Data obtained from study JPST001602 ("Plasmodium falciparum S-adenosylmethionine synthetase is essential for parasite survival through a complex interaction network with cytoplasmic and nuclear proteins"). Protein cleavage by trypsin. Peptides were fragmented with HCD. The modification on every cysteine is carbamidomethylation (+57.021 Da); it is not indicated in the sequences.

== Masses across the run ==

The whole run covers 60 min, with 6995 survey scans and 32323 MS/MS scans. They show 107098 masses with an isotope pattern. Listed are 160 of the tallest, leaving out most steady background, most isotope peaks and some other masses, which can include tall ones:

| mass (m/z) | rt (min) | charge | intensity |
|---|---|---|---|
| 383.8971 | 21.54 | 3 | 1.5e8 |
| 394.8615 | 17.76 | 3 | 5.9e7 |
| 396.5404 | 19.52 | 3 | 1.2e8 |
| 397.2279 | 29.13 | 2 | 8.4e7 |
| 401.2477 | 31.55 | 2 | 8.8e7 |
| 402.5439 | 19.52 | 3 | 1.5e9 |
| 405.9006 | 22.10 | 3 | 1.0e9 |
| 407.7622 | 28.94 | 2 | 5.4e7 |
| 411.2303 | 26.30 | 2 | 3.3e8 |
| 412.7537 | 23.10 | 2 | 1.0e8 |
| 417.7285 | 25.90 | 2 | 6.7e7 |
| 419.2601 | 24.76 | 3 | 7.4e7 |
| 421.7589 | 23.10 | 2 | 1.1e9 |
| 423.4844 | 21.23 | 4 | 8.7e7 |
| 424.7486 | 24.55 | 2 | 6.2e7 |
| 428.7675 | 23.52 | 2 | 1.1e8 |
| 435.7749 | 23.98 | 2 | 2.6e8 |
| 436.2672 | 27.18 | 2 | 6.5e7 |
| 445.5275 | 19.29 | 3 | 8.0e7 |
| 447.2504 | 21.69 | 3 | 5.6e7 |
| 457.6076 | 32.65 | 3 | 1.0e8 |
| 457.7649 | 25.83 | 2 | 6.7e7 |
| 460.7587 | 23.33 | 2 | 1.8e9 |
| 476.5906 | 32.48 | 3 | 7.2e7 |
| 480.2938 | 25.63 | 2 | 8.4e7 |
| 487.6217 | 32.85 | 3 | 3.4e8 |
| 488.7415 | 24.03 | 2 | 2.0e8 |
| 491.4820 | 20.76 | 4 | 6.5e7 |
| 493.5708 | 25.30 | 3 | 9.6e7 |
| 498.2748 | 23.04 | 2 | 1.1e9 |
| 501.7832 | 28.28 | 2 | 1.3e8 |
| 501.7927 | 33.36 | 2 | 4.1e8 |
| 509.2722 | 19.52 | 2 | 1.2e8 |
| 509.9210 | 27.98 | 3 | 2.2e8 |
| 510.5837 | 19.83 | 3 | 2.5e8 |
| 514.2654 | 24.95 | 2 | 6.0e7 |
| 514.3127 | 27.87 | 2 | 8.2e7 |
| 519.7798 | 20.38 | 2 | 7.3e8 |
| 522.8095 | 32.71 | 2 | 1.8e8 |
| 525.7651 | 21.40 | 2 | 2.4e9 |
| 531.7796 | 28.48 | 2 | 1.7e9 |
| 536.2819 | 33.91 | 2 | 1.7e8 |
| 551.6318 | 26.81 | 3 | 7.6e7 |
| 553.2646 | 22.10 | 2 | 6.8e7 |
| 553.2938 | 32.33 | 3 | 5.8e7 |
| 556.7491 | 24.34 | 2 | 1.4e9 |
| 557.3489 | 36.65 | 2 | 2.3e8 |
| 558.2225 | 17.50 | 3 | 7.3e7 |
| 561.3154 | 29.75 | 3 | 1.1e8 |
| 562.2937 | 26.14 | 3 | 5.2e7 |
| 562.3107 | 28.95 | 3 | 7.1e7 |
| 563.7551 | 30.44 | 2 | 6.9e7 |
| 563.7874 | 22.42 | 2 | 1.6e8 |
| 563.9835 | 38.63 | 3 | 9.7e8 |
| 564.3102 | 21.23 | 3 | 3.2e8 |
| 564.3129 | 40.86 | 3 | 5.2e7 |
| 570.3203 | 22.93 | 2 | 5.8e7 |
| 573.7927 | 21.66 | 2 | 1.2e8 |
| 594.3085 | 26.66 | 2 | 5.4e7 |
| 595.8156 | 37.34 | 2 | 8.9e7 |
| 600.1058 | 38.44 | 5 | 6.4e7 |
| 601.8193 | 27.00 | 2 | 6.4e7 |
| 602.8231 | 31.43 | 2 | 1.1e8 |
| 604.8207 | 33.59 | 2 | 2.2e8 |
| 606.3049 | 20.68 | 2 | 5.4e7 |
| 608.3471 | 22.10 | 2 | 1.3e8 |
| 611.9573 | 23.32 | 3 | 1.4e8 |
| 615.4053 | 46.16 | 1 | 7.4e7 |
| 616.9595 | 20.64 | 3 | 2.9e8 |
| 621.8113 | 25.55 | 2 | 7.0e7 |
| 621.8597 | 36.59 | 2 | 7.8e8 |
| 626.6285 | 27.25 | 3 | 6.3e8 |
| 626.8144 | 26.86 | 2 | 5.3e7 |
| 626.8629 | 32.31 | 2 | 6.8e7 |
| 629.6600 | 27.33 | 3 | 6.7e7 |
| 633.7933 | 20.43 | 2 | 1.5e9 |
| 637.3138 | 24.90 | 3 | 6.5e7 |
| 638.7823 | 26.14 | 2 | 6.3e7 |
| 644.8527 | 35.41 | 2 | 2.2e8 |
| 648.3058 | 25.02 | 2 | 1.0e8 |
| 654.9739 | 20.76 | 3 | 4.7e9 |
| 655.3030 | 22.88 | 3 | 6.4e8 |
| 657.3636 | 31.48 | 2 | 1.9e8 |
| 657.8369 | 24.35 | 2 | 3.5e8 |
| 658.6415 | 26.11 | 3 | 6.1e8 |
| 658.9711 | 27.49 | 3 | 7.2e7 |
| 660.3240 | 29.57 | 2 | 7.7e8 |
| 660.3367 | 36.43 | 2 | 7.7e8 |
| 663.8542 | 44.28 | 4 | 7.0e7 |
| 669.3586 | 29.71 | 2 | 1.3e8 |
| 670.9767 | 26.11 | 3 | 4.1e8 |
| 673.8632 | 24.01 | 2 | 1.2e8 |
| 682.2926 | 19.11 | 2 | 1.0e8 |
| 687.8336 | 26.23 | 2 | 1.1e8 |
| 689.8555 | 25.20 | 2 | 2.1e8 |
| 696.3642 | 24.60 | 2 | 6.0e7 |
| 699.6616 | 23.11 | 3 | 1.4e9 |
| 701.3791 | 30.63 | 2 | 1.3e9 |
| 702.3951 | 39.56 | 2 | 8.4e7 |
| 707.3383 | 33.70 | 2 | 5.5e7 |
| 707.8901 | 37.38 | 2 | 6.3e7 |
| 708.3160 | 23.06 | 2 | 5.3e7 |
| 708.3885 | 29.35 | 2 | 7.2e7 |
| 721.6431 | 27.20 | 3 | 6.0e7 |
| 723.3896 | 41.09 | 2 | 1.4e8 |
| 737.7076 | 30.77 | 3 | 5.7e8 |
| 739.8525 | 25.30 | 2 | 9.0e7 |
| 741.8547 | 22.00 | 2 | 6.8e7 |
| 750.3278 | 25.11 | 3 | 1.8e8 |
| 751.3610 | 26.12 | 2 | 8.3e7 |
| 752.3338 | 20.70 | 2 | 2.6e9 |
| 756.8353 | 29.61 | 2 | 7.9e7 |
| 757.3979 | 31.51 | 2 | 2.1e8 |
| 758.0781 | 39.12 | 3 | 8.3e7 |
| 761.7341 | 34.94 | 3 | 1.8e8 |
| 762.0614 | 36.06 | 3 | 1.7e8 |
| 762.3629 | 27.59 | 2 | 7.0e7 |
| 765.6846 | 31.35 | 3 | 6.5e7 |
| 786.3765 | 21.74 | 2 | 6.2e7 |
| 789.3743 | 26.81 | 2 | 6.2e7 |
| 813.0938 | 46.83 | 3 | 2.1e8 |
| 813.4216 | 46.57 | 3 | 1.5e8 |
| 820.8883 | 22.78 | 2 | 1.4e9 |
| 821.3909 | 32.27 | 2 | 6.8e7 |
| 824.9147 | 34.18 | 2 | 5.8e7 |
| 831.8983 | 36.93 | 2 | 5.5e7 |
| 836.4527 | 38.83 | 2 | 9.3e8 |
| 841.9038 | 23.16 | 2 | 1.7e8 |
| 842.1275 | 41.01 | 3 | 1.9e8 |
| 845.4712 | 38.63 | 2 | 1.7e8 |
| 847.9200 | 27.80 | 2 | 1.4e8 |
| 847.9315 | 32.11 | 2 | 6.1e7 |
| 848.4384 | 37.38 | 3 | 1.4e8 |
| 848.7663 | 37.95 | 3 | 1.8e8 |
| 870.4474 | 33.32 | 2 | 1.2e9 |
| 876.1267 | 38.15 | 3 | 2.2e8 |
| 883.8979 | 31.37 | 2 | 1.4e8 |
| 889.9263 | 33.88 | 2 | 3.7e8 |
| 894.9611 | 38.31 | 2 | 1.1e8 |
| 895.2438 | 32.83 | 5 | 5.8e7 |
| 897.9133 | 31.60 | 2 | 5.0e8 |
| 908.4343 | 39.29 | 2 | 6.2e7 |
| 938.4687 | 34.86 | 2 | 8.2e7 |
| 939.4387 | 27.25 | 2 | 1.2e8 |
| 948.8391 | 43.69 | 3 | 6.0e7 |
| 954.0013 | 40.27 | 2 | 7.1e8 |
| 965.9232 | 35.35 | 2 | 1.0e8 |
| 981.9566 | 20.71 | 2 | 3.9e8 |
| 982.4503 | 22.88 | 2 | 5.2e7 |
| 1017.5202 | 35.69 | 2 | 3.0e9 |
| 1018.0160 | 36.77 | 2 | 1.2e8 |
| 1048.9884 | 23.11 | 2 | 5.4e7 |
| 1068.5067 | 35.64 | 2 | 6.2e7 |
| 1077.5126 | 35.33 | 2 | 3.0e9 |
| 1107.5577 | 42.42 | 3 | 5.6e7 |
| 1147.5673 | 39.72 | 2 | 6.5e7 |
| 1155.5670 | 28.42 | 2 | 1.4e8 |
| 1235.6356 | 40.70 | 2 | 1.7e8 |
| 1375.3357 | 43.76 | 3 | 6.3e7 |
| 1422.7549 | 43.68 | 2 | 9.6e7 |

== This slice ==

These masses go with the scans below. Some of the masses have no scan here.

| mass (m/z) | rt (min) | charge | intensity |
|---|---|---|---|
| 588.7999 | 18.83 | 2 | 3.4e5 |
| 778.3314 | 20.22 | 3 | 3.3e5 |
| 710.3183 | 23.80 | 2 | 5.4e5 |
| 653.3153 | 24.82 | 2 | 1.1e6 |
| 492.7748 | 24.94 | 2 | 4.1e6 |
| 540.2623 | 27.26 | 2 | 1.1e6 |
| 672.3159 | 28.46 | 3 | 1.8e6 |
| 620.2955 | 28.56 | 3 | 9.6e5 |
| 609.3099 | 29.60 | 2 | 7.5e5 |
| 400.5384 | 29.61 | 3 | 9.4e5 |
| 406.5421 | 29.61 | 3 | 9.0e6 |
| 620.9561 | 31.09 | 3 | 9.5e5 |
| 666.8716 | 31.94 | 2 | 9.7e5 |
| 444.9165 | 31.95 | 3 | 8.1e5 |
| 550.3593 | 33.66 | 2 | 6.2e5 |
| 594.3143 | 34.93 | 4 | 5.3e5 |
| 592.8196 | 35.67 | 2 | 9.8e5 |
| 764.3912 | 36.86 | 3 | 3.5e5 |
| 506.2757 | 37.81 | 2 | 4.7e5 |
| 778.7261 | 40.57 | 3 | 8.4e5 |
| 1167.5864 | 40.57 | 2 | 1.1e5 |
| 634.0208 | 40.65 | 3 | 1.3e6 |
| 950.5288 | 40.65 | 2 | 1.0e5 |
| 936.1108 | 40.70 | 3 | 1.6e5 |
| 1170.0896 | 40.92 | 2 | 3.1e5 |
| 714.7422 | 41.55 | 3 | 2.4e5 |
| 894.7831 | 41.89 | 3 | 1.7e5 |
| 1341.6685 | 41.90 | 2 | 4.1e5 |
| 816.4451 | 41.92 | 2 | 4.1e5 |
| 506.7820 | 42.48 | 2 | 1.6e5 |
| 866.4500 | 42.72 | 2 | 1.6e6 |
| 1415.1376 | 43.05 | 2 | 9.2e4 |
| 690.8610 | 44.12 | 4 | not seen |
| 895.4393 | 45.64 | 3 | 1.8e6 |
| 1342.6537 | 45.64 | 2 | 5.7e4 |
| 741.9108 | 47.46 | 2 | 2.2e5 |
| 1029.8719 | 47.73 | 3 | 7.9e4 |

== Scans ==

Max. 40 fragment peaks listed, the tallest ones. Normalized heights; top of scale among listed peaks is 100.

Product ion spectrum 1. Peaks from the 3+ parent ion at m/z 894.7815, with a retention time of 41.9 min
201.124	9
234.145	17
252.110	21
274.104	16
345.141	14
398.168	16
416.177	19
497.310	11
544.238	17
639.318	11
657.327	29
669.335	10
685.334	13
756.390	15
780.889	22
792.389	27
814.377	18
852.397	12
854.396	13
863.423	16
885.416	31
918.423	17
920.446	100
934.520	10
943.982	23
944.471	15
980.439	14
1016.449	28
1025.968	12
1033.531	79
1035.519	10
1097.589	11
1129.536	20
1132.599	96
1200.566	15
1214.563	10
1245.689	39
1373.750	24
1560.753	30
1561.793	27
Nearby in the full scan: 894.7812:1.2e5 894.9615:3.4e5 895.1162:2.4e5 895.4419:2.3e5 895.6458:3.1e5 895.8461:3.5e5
Shortlist:
1) LNGLVIIGGDGSNSNAALMAEYFAER (confidence 0.90)
Identified fragments:
y(7) 885.416
y(8) 1016.449
y(9) 1129.536
y(6) 814.377
y(10) 1200.566
y(19)^2 980.439
y(5) 685.334
b(5) 497.310
Probable second peptide in the scan: TGDAAQIVIGAGINMAMR (2+), giving b(3) 274.104, b(4) 345.141, b(5) 416.177, b(6) 544.238, b(7) 657.327, b(8) 756.390, y(7) 792.389, y(8) 863.423, y(9) 920.446, y(10) 1033.531, y(11) 1132.599, y(12) 1245.689, y(13) 1373.750

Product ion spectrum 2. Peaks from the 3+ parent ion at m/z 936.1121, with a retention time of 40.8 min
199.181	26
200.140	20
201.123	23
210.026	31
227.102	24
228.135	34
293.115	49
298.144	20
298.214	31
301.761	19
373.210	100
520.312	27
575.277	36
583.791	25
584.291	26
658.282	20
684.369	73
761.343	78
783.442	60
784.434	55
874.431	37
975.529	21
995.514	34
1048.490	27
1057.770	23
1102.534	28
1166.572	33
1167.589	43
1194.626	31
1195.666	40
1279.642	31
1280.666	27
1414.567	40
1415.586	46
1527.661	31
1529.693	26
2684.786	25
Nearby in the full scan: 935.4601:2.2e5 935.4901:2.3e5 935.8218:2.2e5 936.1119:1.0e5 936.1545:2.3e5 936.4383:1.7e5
Shortlist: not identified

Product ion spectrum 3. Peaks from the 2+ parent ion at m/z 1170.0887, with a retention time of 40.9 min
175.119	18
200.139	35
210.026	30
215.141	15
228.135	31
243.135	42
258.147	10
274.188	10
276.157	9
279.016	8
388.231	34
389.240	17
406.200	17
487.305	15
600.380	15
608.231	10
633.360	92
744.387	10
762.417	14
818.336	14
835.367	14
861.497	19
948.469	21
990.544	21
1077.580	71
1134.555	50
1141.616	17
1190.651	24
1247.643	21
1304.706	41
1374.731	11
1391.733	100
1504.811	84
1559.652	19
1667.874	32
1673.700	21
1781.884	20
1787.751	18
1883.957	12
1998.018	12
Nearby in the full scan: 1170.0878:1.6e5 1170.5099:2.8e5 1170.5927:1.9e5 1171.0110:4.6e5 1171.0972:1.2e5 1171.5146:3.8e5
Shortlist:
1) NINDTNYLSNLSENFIVNVR (confidence 0.99)
Identified fragments:
y(12) 1391.733
y(13) 1504.811
y(9) 1077.580
y(11) 1304.706
a(2) 200.139
y(3) 388.231
y(14) 1667.874
b(2) 228.135
y(10) 1190.651
y(8) 990.544
y(15) 1781.884
y(7) 861.497
y(1) 175.119
y(5) 600.380
y(4) 487.305
b(7)-NH3 818.336
b(7) 835.367
y(17) 1998.018
y(2) 274.188
y(13)-NH3^2 744.387

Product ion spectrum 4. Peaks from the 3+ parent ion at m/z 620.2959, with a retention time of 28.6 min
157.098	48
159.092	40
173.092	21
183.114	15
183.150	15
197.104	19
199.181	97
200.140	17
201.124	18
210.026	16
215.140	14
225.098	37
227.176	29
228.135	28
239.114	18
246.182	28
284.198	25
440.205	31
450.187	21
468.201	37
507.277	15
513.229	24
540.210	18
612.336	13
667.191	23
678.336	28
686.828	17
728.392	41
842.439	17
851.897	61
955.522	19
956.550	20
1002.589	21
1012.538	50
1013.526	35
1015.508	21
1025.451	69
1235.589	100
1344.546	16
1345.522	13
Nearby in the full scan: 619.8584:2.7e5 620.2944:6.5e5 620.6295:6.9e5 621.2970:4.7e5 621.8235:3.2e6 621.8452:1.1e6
Shortlist: unassigned

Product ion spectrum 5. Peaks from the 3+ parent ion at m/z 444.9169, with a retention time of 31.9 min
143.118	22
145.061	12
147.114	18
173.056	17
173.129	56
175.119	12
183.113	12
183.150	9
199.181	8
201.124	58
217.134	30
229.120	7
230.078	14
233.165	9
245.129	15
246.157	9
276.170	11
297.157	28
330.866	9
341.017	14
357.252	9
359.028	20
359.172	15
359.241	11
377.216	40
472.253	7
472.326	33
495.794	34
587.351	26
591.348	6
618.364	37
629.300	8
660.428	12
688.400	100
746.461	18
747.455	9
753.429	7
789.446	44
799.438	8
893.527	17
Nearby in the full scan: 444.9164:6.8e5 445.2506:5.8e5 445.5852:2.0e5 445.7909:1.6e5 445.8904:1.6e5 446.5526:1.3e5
Shortlist:
1) GDGIPFKPFNIK (confidence 0.99)
Identified fragments:
y(5) 618.364
y(8)^2 495.794
y(1) 147.114
y(6) 746.461
b(2) 173.056
y(7) 893.527
int(PFN) 359.172
b(3) 230.078
a(2) 145.061

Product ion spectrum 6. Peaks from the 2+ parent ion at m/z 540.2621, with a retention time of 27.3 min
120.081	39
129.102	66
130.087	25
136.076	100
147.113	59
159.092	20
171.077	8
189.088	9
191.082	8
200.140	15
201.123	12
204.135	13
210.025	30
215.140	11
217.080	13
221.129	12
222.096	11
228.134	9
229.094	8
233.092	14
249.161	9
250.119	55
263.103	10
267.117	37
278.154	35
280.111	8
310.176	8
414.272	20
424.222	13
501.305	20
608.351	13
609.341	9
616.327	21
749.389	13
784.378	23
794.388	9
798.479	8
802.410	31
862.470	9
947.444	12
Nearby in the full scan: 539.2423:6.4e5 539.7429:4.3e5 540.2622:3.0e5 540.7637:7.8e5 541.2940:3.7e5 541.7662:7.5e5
Shortlist:
1) NYWDSPLGK (confidence 0.99)
Identified fragments:
immonium Y 136.076
y(1)-H2O 129.102
y(1) 147.113
a(2) 250.119
y(7) 802.410
y(1)-NH3 130.087
y(6) 616.327
immonium W 159.092
y(5) 501.305
y(4) 414.272
y(2) 204.135

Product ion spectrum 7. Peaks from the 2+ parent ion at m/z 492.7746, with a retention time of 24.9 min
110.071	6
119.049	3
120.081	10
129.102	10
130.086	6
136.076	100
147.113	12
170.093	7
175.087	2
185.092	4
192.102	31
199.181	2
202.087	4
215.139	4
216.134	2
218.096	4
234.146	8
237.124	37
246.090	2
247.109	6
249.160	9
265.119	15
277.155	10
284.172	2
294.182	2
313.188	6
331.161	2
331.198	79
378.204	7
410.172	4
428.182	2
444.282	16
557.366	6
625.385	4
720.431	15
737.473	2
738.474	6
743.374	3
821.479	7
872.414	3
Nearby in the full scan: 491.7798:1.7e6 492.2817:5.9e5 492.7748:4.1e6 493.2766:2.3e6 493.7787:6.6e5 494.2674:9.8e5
Shortlist:
1) YTYLIPSK (confidence 0.50)
2) YTYIIPSK (confidence 0.50)
Identified fragments (top candidate):
immonium Y 136.076
y(3) 331.198
a(2) 237.124
y(4) 444.282
y(6) 720.431
b(2) 265.119
y(1) 147.113
y(1)-H2O 129.102
int(YL) 277.155
int(YL-CO) 249.160
y(2) 234.146
int(TYL) 378.204
y(7) 821.479
b(2)-H2O 247.109
y(5) 557.366
y(3)-H2O 313.188
y(1)-NH3 130.086
b(3)-H2O 410.172
int(PS) 185.092
y(2)-H2O 216.134
b(3) 428.182

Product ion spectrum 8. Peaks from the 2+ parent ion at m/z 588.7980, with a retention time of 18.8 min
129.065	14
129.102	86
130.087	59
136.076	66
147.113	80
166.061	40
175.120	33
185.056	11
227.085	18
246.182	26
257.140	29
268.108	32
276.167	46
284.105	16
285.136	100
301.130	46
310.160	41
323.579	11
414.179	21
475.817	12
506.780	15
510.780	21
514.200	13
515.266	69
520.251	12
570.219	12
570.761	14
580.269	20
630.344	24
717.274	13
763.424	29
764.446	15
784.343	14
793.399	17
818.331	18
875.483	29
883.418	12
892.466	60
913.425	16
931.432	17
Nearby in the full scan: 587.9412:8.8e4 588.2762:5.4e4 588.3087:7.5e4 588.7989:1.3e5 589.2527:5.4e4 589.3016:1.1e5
Shortlist:
1) FHESTDTLVK (confidence 0.99)
Identified fragments:
b(2) 285.136
y(1)-H2O 129.102
y(1) 147.113
y(9)^2 515.266
y(8) 892.466
y(1)-NH3 130.087
y(7) 763.424
a(2) 257.140
y(2) 246.182
b(3) 414.179
b(7) 818.331

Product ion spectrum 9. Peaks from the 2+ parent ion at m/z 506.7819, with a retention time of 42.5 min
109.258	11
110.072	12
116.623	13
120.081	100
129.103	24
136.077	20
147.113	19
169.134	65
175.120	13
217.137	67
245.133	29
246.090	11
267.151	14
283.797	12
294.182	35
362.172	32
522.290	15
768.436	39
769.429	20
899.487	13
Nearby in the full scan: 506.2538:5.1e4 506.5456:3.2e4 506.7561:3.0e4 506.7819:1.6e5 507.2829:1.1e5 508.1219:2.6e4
Shortlist:
1) LMVFDIFK (confidence 0.99)
Identified fragments:
immonium F 120.081
a(2) 217.137
y(6) 768.436
y(2) 294.182
int(VFD) 362.172
b(2) 245.133
y(1)-H2O 129.103
y(1) 147.113
y(4) 522.290
y(7) 899.487

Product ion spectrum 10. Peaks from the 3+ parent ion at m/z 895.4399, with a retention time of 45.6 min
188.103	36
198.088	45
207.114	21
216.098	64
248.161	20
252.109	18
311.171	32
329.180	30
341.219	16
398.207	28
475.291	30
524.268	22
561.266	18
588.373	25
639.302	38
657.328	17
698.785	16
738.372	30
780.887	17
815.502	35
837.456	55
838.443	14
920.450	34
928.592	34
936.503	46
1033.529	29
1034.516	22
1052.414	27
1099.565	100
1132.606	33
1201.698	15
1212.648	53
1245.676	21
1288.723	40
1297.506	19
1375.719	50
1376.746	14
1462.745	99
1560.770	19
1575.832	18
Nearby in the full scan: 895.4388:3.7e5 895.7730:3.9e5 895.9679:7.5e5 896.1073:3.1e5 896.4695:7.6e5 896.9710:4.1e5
Shortlist:
1) SFDKDDESQMNVSCLLNILNITK (confidence 0.90)
Identified fragments:
y(11) 1288.723
y(7) 815.502
y(8) 928.592
y(4) 475.291
b(9) 1052.414
y(5) 588.373
a(2) 207.114
y(2) 248.161
b(11) 1297.506
b(12)^2 698.785
int(LLN) 341.219
y(10) 1201.698
Probable second peptide in the scan: NTISYLYVVVDETFK (2+), giving b(2) 216.098, b(3) 329.180, y(4) 524.268, y(5) 639.302, y(6) 738.372, y(8) 936.503, y(9) 1099.565, y(10) 1212.648, y(11) 1375.719, y(12) 1462.745, y(13) 1575.832

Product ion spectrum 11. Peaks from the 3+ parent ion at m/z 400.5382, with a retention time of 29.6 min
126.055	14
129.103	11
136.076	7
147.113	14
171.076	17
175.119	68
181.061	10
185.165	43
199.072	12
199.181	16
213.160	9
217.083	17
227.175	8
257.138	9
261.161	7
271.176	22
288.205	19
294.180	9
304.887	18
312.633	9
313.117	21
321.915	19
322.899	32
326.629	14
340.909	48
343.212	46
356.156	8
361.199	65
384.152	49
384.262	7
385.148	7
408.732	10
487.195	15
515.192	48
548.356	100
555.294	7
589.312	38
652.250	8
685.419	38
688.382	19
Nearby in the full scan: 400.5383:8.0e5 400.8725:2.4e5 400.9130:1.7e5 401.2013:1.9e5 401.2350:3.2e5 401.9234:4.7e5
Shortlist:
1) QSD[-18.0106]AMHFLLR (confidence 0.50)
2) QS[-18.0106]DAMHFLLR (confidence 0.35)
3) something unlisted (confidence 0.15)
Identified fragments (top candidate):
y(4) 548.356
y(1) 175.119
b(4) 384.152
b(5) 515.192
y(5)^2 343.212
y(5) 685.419
y(2)-NH3 271.176
b(3) 313.117
y(2) 288.205
int(LL-CO) 199.181
a(5) 487.195
b(6)^2 326.629
b(2)-NH3 199.072
y(6)^2 408.732
a(4) 356.156
int(LL) 227.175
b(6) 652.250
int(FL) 261.161
y(3)-NH3 384.262

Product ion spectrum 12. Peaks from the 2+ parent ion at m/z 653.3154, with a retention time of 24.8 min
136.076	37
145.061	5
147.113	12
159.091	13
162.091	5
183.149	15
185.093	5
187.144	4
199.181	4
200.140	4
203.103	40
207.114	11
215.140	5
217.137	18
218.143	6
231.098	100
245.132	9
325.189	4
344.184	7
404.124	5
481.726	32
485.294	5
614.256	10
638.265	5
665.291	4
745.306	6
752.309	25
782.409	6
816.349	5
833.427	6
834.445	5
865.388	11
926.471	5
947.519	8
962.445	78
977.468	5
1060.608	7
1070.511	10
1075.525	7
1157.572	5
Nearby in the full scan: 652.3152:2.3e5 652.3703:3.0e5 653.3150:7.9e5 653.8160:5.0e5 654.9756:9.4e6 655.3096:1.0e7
Shortlist:
1) TEIPINCEMAK (confidence 0.99)
Identified fragments:
b(2) 231.098
y(8) 962.445
a(2) 203.103
y(8)^2 481.726
y(6) 752.309
y(1) 147.113
y(7) 865.388
b(3) 344.184
y(9) 1075.525
int(PINCEM) 745.306
y(5) 638.265
int(NCE) 404.124
y(2)-H2O 200.140
int(PIN) 325.189

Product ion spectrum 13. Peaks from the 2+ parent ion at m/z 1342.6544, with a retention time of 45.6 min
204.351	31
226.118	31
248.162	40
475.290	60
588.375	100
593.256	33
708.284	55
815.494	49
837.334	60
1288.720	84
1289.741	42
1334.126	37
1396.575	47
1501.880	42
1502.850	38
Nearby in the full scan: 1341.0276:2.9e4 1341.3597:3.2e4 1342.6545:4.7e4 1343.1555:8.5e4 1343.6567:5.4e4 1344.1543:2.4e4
The same neutral mass as scan 10, at another charge and at about the same time. Recurring here: that scan's y(2), y(4), y(5), y(7) and y(11).
Shortlist:
1) SFDKDDESQMNVSCLLNILNITK (confidence 0.90)
Identified fragments:
y(5) 588.375
y(11) 1288.720
y(4) 475.290
b(7) 837.334
b(6) 708.284
y(7) 815.494
b(12) 1396.575
y(2) 248.162
parent-NH3^2 1334.126
b(5) 593.256

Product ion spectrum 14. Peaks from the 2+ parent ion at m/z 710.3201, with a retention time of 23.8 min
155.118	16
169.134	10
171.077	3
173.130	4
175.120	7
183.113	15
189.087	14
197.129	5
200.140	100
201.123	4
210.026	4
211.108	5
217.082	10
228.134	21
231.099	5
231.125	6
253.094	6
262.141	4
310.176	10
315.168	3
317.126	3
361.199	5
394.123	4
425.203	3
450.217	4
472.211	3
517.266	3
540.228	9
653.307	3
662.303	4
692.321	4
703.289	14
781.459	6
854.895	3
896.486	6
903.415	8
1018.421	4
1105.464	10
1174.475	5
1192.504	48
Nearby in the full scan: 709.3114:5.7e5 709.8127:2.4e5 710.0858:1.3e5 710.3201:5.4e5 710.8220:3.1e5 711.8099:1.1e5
Shortlist:
1) NISSDSLYDDYK (confidence 0.99)
Identified fragments:
a(2) 200.140
y(10) 1192.504
b(2) 228.134
int(IS-H2O) 183.113
y(5) 703.289
y(2) 310.176
y(9) 1105.464
y(4) 540.228
y(7) 903.415
b(2)-NH3 211.108
y(10)-H2O 1174.475
y(8) 1018.421
int(YDD) 394.123
int(IS-CO) 173.130
int(IS) 201.123
y(3) 425.203
b(3) 315.168
y(11)^2 653.307

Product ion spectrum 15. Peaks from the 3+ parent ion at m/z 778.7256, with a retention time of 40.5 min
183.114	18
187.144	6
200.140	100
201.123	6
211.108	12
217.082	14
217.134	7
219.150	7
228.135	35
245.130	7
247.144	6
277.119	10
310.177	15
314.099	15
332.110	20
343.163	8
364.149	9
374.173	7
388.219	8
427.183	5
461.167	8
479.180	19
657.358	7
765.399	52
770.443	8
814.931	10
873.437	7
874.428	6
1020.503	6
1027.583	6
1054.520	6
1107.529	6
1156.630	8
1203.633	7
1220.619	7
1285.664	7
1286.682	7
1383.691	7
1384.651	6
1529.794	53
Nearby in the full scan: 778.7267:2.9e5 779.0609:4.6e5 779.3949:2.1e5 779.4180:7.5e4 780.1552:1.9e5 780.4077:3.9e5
Shortlist:
1) NLDSEFVPFEEKEIFSLYK (confidence 0.99)
Identified fragments:
a(2) 200.140
y(12) 1529.794
y(12)^2 765.399
b(2) 228.135
int(DSE) 332.110
int(DSEF) 479.180
int(SL-H2O) 183.114
int(DSE-H2O) 314.099
y(2) 310.177
int(SE) 217.082
b(2)-NH3 211.108
int(EF) 277.119
y(13)^2 814.931
int(SEF) 364.149
y(6) 770.443
y(9) 1156.630
b(3) 343.163
y(5) 657.358
int(FV-CO) 219.150
int(PFE) 374.173
int(PF-CO) 217.134
y(10) 1285.664
int(PF) 245.130
int(SL) 201.123
int(FV) 247.144
y(8) 1027.583

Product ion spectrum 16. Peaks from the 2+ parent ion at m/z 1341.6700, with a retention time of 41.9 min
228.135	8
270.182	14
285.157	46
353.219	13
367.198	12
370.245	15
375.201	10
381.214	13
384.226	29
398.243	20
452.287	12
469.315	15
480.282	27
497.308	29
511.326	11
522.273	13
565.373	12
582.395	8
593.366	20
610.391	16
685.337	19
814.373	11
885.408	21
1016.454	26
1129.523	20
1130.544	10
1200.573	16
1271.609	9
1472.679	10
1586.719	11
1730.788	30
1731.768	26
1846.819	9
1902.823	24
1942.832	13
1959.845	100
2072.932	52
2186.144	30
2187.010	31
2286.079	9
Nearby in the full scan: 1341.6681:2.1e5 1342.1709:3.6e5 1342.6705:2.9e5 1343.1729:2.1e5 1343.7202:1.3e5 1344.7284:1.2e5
Same neutral mass as scan 1, in a different charge state and at about the same time. The peaks in common include scan 1's b(5), y(5), y(6), y(7), y(8), y(9) and y(10).
Shortlist:
1) LNGLVIIGGDGSNSNAALMAEYFAER (confidence 0.98)
Identified fragments:
y(19) 1959.845
y(20) 2072.932
b(3) 285.157
y(16) 1730.788
int(NGLV) 384.226
b(5) 497.308
b(5)-NH3 480.282
y(8) 1016.454
y(18) 1902.823
y(7) 885.408
y(9) 1129.523
b(6)-NH3 593.366
b(4) 398.243
y(5) 685.337
y(10) 1200.573
b(6) 610.391
a(4) 370.245
a(5) 469.315
int(GLV) 270.182
b(4)-NH3 381.214
y(4) 522.273
y(19)-NH3 1942.832
y(14) 1586.719
y(6) 814.373
y(3) 375.201
y(13) 1472.679
y(11) 1271.609
b(2) 228.135
a(6) 582.395

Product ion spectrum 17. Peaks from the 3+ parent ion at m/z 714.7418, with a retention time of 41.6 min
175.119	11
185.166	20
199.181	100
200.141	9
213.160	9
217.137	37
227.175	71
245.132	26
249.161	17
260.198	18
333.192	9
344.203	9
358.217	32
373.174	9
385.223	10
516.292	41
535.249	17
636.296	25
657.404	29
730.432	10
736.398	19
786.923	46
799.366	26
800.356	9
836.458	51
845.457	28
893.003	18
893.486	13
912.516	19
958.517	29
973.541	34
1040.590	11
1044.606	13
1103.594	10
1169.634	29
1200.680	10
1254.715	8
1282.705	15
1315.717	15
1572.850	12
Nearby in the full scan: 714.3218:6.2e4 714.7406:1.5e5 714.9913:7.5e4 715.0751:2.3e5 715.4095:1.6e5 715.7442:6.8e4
Shortlist:
1) LIMLVTGVDNIKDTIPFPR (confidence 0.99)
Identified fragments:
a(2) 199.181
b(2) 227.175
y(15)^2 836.458
y(14)^2 786.923
y(4) 516.292
int(IM-CO) 217.137
y(8) 973.541
b(3) 358.217
y(17)^2 958.517
y(7) 845.457
int(IM) 245.132
int(LV-CO) 185.166
y(13)^2 736.398
y(16)^2 893.003
y(11) 1315.717
y(14) 1572.850
y(1) 175.119
y(6) 730.432
y(10) 1200.680
int(TGVD) 373.174
int(LV) 213.160
int(MLV) 344.203

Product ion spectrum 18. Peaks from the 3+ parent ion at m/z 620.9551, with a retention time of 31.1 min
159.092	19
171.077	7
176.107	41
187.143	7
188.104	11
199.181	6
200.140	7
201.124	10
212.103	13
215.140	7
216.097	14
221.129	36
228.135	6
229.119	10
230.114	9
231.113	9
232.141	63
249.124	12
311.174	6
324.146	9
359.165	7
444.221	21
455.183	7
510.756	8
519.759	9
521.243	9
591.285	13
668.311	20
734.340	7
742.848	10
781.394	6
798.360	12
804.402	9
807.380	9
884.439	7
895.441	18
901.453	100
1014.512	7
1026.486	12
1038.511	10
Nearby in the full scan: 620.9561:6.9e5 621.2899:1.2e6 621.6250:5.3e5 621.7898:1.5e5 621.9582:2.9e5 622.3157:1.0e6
Shortlist:
1) FTQEMWHPNVFPDGR (confidence 0.99)
Identified fragments:
y(8) 901.453
y(2) 232.141
a(2) 221.129
y(4) 444.221
immonium W 159.092
y(5) 591.285
int(PN) 212.103
b(2) 249.124
y(13)-NH3^2 798.360
y(12)^2 742.848
y(9) 1038.511
int(WH) 324.146
int(TQ) 230.114
b(2)-H2O 231.113
y(7) 804.402
y(9)^2 519.759
y(9)-H2O^2 510.756
int(MWH) 455.183
int(PNV) 311.174

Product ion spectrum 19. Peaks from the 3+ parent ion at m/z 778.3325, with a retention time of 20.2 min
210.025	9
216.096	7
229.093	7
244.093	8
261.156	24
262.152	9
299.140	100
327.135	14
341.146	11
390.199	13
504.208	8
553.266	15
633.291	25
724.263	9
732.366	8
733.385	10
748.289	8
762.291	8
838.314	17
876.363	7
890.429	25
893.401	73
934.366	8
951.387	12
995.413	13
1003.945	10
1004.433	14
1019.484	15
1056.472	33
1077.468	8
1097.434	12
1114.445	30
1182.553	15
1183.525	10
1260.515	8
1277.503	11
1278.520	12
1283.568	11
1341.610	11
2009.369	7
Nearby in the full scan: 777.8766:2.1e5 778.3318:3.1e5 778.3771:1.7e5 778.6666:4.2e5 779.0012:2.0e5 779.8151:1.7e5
Shortlist:
1) YYNNDGGEHNIYPNEYENK (confidence 0.90)
Identified fragments:
a(2) 299.140
y(7) 893.401
y(8) 1056.472
y(10)-H2O^2 633.291
y(2) 261.156
y(4) 553.266
b(2) 327.135
y(3) 390.199
y(17)-NH3^2 995.413
int(PNE) 341.146
y(10) 1283.568
b(11) 1277.503
y(17)^2 1003.945
b(11)-NH3 1260.515
int(YPNE) 504.208
int(NE) 244.093
y(7)-NH3 876.363
int(NE-CO) 216.096
int(NN) 229.093

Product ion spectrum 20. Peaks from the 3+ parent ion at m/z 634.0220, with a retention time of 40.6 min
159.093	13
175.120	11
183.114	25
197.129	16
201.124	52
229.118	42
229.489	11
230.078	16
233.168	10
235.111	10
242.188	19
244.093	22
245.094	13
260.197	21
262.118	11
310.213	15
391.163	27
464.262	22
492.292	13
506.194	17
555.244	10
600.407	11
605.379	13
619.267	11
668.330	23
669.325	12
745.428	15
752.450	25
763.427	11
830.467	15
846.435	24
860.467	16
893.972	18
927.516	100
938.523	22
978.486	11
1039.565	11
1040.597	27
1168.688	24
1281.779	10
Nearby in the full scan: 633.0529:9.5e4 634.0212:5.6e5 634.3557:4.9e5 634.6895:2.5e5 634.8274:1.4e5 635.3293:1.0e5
Shortlist:
1) LDFNEIKLPDDINILK (confidence 0.99)
Identified fragments:
y(8) 927.516
a(2) 201.124
b(2) 229.118
y(9) 1040.597
int(FNE) 391.163
y(10) 1168.688
y(8)^2 464.262
int(NE) 244.093
y(2) 260.197
y(2)-H2O 242.188
y(15)^2 893.972
y(7) 830.467
y(5) 600.407
int(FN) 262.118
b(5) 619.267
y(11) 1281.779
int(PDDIN) 555.244

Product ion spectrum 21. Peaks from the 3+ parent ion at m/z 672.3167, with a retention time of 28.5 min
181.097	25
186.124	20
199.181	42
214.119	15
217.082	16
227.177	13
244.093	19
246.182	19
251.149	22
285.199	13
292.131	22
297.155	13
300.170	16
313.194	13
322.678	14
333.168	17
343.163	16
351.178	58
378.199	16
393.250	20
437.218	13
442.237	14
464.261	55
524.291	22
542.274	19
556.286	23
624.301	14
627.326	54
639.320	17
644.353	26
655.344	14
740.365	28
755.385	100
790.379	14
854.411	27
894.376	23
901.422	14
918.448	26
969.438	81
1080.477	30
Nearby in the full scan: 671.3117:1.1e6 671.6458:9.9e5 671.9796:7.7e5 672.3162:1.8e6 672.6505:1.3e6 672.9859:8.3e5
Shortlist:
1) NVHLYQYQN[+0.9840]NTDMFVK (confidence 0.90)
2) NVHLYQYQNN[+0.9840]TDMFVK (confidence 0.05)
Identified fragments (top candidate):
b(6) 755.385
y(8) 969.438
b(3) 351.178
b(4) 464.261
b(5) 627.326
y(9)-NH3 1080.477
y(6) 740.365
y(7) 854.411
b(7) 918.448
y(4) 524.291
int(YQ) 292.131
int(HL) 251.149
y(3) 393.250
a(2) 186.124
int(QN[+0.9840]) 244.093
y(2) 246.182
int(HLYQ) 542.274
y(5) 639.320
b(3)-H2O 333.168
b(6)^2 378.199
int(TD) 217.082
b(2) 214.119
y(14)^2 901.422

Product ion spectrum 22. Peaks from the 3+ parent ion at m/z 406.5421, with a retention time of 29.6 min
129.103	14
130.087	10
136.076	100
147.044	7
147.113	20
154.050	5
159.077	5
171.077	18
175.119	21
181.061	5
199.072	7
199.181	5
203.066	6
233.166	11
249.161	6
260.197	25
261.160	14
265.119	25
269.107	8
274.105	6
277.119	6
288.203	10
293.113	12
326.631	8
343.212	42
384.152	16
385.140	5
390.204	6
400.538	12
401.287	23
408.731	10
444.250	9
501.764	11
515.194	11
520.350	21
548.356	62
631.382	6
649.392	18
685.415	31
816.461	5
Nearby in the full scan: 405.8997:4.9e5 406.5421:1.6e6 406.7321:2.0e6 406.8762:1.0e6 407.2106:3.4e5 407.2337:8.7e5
Shortlist:
1) QSDAMHFLLR (confidence 0.99)
Identified fragments:
y(4) 548.356
y(5)^2 343.212
y(5) 685.415
y(3) 401.287
y(1) 175.119
b(4)-H2O 384.152
int(FL) 261.160
parent-H2O^3 400.538
int(FL-CO) 233.166
b(5)-H2O 515.194
y(8)^2 501.764
y(6)^2 408.731
y(2) 288.203
y(7)^2 444.250
b(6)-H2O^2 326.631
int(MH) 269.107
b(2)-NH3 199.072
int(SD) 203.066
int(SDA) 274.105
y(6) 816.461
b(4)-NH3 385.140

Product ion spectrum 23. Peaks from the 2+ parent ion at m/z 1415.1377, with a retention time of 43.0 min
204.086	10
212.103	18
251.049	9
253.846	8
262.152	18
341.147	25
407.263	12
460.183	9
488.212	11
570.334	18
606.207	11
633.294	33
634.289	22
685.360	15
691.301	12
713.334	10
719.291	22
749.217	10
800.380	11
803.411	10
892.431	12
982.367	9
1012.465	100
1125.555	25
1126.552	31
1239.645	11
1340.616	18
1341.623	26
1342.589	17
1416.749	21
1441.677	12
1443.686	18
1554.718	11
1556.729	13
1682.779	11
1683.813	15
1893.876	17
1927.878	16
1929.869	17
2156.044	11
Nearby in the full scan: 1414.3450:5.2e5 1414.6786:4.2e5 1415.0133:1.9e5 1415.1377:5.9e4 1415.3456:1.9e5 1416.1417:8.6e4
Shortlist:
1) AYTPNEFNYDDNFLLPDDDYLFK (confidence 0.90)
Identified fragments:
y(8) 1012.465
y(9) M+1 1126.552
int(PNE) 341.147
y(9) 1125.555
int(PDDDYL) 719.291
y(4) 570.334
y(5) 685.360
y(3) 407.263
int(PDDDY) 606.207
y(6) 800.380

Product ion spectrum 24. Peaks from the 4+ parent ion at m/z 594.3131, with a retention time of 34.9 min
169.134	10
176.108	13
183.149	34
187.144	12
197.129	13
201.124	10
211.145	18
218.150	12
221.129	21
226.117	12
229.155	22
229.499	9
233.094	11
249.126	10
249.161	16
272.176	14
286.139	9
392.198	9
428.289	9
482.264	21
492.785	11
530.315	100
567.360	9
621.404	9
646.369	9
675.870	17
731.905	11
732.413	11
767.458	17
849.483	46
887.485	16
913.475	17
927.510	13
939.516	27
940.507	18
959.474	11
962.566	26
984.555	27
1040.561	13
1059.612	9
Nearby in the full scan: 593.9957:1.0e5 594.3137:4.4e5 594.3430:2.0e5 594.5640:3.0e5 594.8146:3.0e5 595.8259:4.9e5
Shortlist:
1) YNDKPFFIVEHPQIMSPLAK (confidence 0.90)
Identified fragments:
y(9) 984.555
y(8) 887.485
y(5)-H2O^2 249.161
y(18)-NH3^2 1040.561
y(16)^2 927.510
y(2) 218.150
y(13)^2 M+1 732.413
y(9)^2 492.785
y(13)^2 731.905
y(2)-NH3 201.124
y(6) 646.369
int(PFF) 392.198
y(4) 428.289

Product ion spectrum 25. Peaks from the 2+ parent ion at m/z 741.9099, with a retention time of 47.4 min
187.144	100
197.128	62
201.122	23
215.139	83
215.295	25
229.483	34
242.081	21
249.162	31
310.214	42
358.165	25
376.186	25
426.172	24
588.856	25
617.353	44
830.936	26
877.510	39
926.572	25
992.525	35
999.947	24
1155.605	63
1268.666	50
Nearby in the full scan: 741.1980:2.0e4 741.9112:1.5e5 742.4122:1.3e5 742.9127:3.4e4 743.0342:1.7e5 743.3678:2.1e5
Shortlist:
1) ITLYDFIIDEIK (confidence 0.90)
Identified fragments:
a(2) 187.144
b(2) 215.139
y(9) 1155.605
b(2)-H2O 197.128
y(10) 1268.666
y(5) 617.353
b(3)-H2O 310.214
y(7) 877.510
y(8) 992.525
int(DFI) 376.186

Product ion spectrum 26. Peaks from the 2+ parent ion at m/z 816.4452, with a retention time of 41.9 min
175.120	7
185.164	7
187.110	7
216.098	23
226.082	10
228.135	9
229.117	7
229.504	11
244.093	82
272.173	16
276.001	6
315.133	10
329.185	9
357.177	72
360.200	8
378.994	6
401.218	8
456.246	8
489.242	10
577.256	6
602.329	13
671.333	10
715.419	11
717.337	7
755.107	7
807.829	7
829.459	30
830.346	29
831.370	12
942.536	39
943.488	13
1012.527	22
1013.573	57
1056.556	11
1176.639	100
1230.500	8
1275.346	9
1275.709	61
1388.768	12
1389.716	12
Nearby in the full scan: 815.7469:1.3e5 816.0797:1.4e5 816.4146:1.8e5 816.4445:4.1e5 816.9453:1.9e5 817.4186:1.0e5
Shortlist:
1) NEIVYALNILENAR (confidence 0.99)
Identified fragments:
y(10) 1176.639
b(2) 244.093
b(3) 357.177
y(11) 1275.709
y(9) 1013.573
y(8) 942.536
y(7) 829.459
a(2) 216.098
y(5) 602.329
y(6) 715.419
int(ENA) 315.133
b(2)-H2O 226.082
y(4) 489.242
int(LN) 228.135
a(3) 329.185
b(4) 456.246
y(3) 360.200
y(1) 175.120

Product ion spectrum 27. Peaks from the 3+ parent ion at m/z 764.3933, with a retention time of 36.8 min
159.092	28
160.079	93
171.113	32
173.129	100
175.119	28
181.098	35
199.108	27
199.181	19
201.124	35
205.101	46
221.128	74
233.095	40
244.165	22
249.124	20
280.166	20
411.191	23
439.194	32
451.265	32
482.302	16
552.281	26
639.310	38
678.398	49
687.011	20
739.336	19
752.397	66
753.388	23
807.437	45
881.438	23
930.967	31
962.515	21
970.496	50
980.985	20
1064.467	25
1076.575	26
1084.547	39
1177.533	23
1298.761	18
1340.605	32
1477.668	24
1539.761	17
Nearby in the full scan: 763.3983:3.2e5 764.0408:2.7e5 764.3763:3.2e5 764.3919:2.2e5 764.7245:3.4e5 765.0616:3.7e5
Shortlist:
1) SIDSVHIPLNMNYENIYIR (confidence 0.99)
Identified fragments:
a(2) 173.129
b(7) 752.397
y(7) 970.496
y(5) 678.398
y(6) 807.437
y(8) 1084.547
b(6) 639.310
b(2) 201.124
y(3) 451.265
int(DSVH) 439.194
y(1) 175.119
b(10) 1076.575
y(12) 1539.761

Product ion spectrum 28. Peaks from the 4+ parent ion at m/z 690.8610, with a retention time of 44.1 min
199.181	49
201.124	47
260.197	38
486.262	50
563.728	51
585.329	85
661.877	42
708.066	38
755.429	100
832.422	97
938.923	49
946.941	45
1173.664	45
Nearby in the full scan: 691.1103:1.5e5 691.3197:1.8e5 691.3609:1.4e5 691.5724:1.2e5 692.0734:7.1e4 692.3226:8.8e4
Shortlist:
1) KDIEVVAINDPFMDLNHLCYLLK (confidence 0.90)
Identified fragments:
b(7) 755.429
y(13)^2 832.422
b(5) 585.329
b(4) 486.262
y(9) 1173.664
y(15)^2 946.941
y(2) 260.197

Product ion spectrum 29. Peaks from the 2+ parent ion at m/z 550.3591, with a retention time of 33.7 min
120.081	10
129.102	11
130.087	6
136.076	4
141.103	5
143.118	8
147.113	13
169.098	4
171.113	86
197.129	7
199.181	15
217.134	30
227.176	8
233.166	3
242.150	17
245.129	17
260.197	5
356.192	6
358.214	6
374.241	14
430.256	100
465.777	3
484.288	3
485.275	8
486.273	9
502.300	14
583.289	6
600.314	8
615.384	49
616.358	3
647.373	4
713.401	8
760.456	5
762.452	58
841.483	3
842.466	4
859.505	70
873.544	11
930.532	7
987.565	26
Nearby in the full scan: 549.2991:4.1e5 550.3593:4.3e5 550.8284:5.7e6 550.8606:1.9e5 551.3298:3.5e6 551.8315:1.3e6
Shortlist:
1) IILINSISVK (confidence 0.90)
Identified fragments:
a(2) 199.181
y(1) 147.113
y(8) 873.544
y(1)-H2O 129.102
b(2) 227.176
y(1)-NH3 130.087
y(7) 760.456
y(6) 647.373
Probable second peptide in the scan: LGAPFLQNLK (2+), giving b(2) 171.113, b(3) 242.150, y(2) 260.197, y(3) 374.241, b(5) 486.273, y(4) 502.300, y(5) 615.384, y(6) 762.452, y(7) 859.505, y(9) 987.565

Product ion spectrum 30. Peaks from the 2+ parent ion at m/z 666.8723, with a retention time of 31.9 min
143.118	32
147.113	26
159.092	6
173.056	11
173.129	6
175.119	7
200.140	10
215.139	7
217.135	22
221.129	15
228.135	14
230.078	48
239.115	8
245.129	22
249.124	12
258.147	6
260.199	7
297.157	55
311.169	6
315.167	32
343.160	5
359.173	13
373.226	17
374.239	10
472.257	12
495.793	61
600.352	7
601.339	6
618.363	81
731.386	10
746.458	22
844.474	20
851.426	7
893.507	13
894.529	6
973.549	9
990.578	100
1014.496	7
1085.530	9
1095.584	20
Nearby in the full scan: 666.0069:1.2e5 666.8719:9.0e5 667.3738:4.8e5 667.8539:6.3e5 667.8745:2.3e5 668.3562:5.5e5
The same neutral mass as scan 5, in a different charge state and at about the same time. Recurring here: scan 5's b(2), b(3), y(1), y(5), y(6) and y(8)^2.
Shortlist:
1) GDGIPFKPFNIK (confidence 0.99)
Identified fragments:
y(8) 990.578
y(5) 618.363
y(8)^2 495.793
b(3) 230.078
a(4) 315.167
y(1) 147.113
y(6) 746.458
int(PF-CO) 217.135
int(PF) 245.129
int(PFK) 373.226
int(NI) 228.135
int(PFN) 359.173
int(PFNI) 472.257
b(2) 173.056
int(PFKPFN) 731.386
y(3) 374.239
int(NI-CO) 200.140
y(8)-NH3 973.549
y(2) 260.199
y(5)-NH3 601.339
b(4) 343.160

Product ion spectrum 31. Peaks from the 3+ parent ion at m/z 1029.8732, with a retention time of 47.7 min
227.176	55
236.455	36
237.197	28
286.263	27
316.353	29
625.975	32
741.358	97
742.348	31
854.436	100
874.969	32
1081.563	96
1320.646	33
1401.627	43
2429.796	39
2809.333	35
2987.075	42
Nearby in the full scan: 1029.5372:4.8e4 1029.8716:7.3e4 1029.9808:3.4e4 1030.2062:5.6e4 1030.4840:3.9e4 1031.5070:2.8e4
Shortlist:
1) LLMSYTPFNSPSLLAEQINILGTYSGTR picked at isotope +1 (confidence 0.60)
2) something unlisted (confidence 0.40)
Identified fragments:
y(8) 854.436
y(7) 741.358
y(10) 1081.563
b(2) 227.176
b(12)-H2O 1320.646
y(16)^2 874.969

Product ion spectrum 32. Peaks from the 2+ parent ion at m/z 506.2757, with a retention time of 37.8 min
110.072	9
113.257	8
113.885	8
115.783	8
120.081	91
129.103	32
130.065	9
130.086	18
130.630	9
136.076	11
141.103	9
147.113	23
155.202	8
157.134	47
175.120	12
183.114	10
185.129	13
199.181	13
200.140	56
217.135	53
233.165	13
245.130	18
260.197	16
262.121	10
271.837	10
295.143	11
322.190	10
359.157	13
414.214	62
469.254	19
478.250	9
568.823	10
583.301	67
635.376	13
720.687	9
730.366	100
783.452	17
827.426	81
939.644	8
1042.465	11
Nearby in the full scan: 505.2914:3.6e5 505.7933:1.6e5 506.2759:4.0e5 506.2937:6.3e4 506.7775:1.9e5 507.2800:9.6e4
Shortlist:
1) IAPFNFFR (confidence 0.99)
Identified fragments:
y(5) 730.366
immonium F 120.081
y(6) 827.426
y(4) 583.301
y(6)^2 414.214
int(PF-CO) 217.135
a(2) 157.134
y(3) 469.254
int(PF) 245.130
b(2) 185.129
y(1) 175.120
int(FF) 295.143
y(2) 322.190
int(FN) 262.121

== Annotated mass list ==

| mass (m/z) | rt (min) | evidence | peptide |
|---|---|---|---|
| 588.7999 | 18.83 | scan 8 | FHESTDTLVK |
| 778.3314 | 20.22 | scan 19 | YYNNDGGEHNIYPNEYENK |
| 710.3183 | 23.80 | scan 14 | NISSDSLYDDYK |
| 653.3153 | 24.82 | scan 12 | TEIPINCEMAK |
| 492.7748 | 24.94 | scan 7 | YTYLIPSK (I or L uncertain) |
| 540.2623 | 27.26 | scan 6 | NYWDSPLGK |
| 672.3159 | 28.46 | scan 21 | NVHLYQYQN[+0.9840]NTDMFVK (site uncertain) |
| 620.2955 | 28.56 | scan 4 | unlabelled |
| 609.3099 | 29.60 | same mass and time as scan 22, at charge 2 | QSDAMHFLLR |
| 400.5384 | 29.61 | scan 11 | QSD[-18.0106]AMHFLLR (site uncertain) |
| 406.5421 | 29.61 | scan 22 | QSDAMHFLLR |
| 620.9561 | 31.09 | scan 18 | FTQEMWHPNVFPDGR |
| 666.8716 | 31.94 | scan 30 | GDGIPFKPFNIK |
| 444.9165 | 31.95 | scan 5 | GDGIPFKPFNIK |
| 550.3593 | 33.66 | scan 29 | IILINSISVK |
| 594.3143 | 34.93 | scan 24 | YNDKPFFIVEHPQIMSPLAK |
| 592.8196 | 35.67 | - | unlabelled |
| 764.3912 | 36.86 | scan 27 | SIDSVHIPLNMNYENIYIR |
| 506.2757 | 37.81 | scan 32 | IAPFNFFR |
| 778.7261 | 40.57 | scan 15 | NLDSEFVPFEEKEIFSLYK |
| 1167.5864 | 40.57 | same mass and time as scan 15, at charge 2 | NLDSEFVPFEEKEIFSLYK |
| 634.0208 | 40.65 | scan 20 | LDFNEIKLPDDINILK |
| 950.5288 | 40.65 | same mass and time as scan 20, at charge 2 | LDFNEIKLPDDINILK |
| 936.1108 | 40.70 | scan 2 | unlabelled |
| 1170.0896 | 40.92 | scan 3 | NINDTNYLSNLSENFIVNVR |
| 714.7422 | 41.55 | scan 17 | LIMLVTGVDNIKDTIPFPR |
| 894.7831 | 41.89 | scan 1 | LNGLVIIGGDGSNSNAALMAEYFAER |
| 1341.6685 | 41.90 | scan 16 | LNGLVIIGGDGSNSNAALMAEYFAER |
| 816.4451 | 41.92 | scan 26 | NEIVYALNILENAR |
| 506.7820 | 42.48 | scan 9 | LMVFDIFK |
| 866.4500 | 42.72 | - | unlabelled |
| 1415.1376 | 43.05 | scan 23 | AYTPNEFNYDDNFLLPDDDYLFK |
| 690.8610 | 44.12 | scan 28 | KDIEVVAINDPFMDLNHLCYLLK |
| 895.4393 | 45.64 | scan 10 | SFDKDDESQMNVSCLLNILNITK |
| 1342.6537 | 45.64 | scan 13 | SFDKDDESQMNVSCLLNILNITK |
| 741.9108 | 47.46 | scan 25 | ITLYDFIIDEIK |
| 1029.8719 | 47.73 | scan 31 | LLMSYTPFNSPSLLAEQINILGTYSGTR picked at isotope +1 (uncertain) |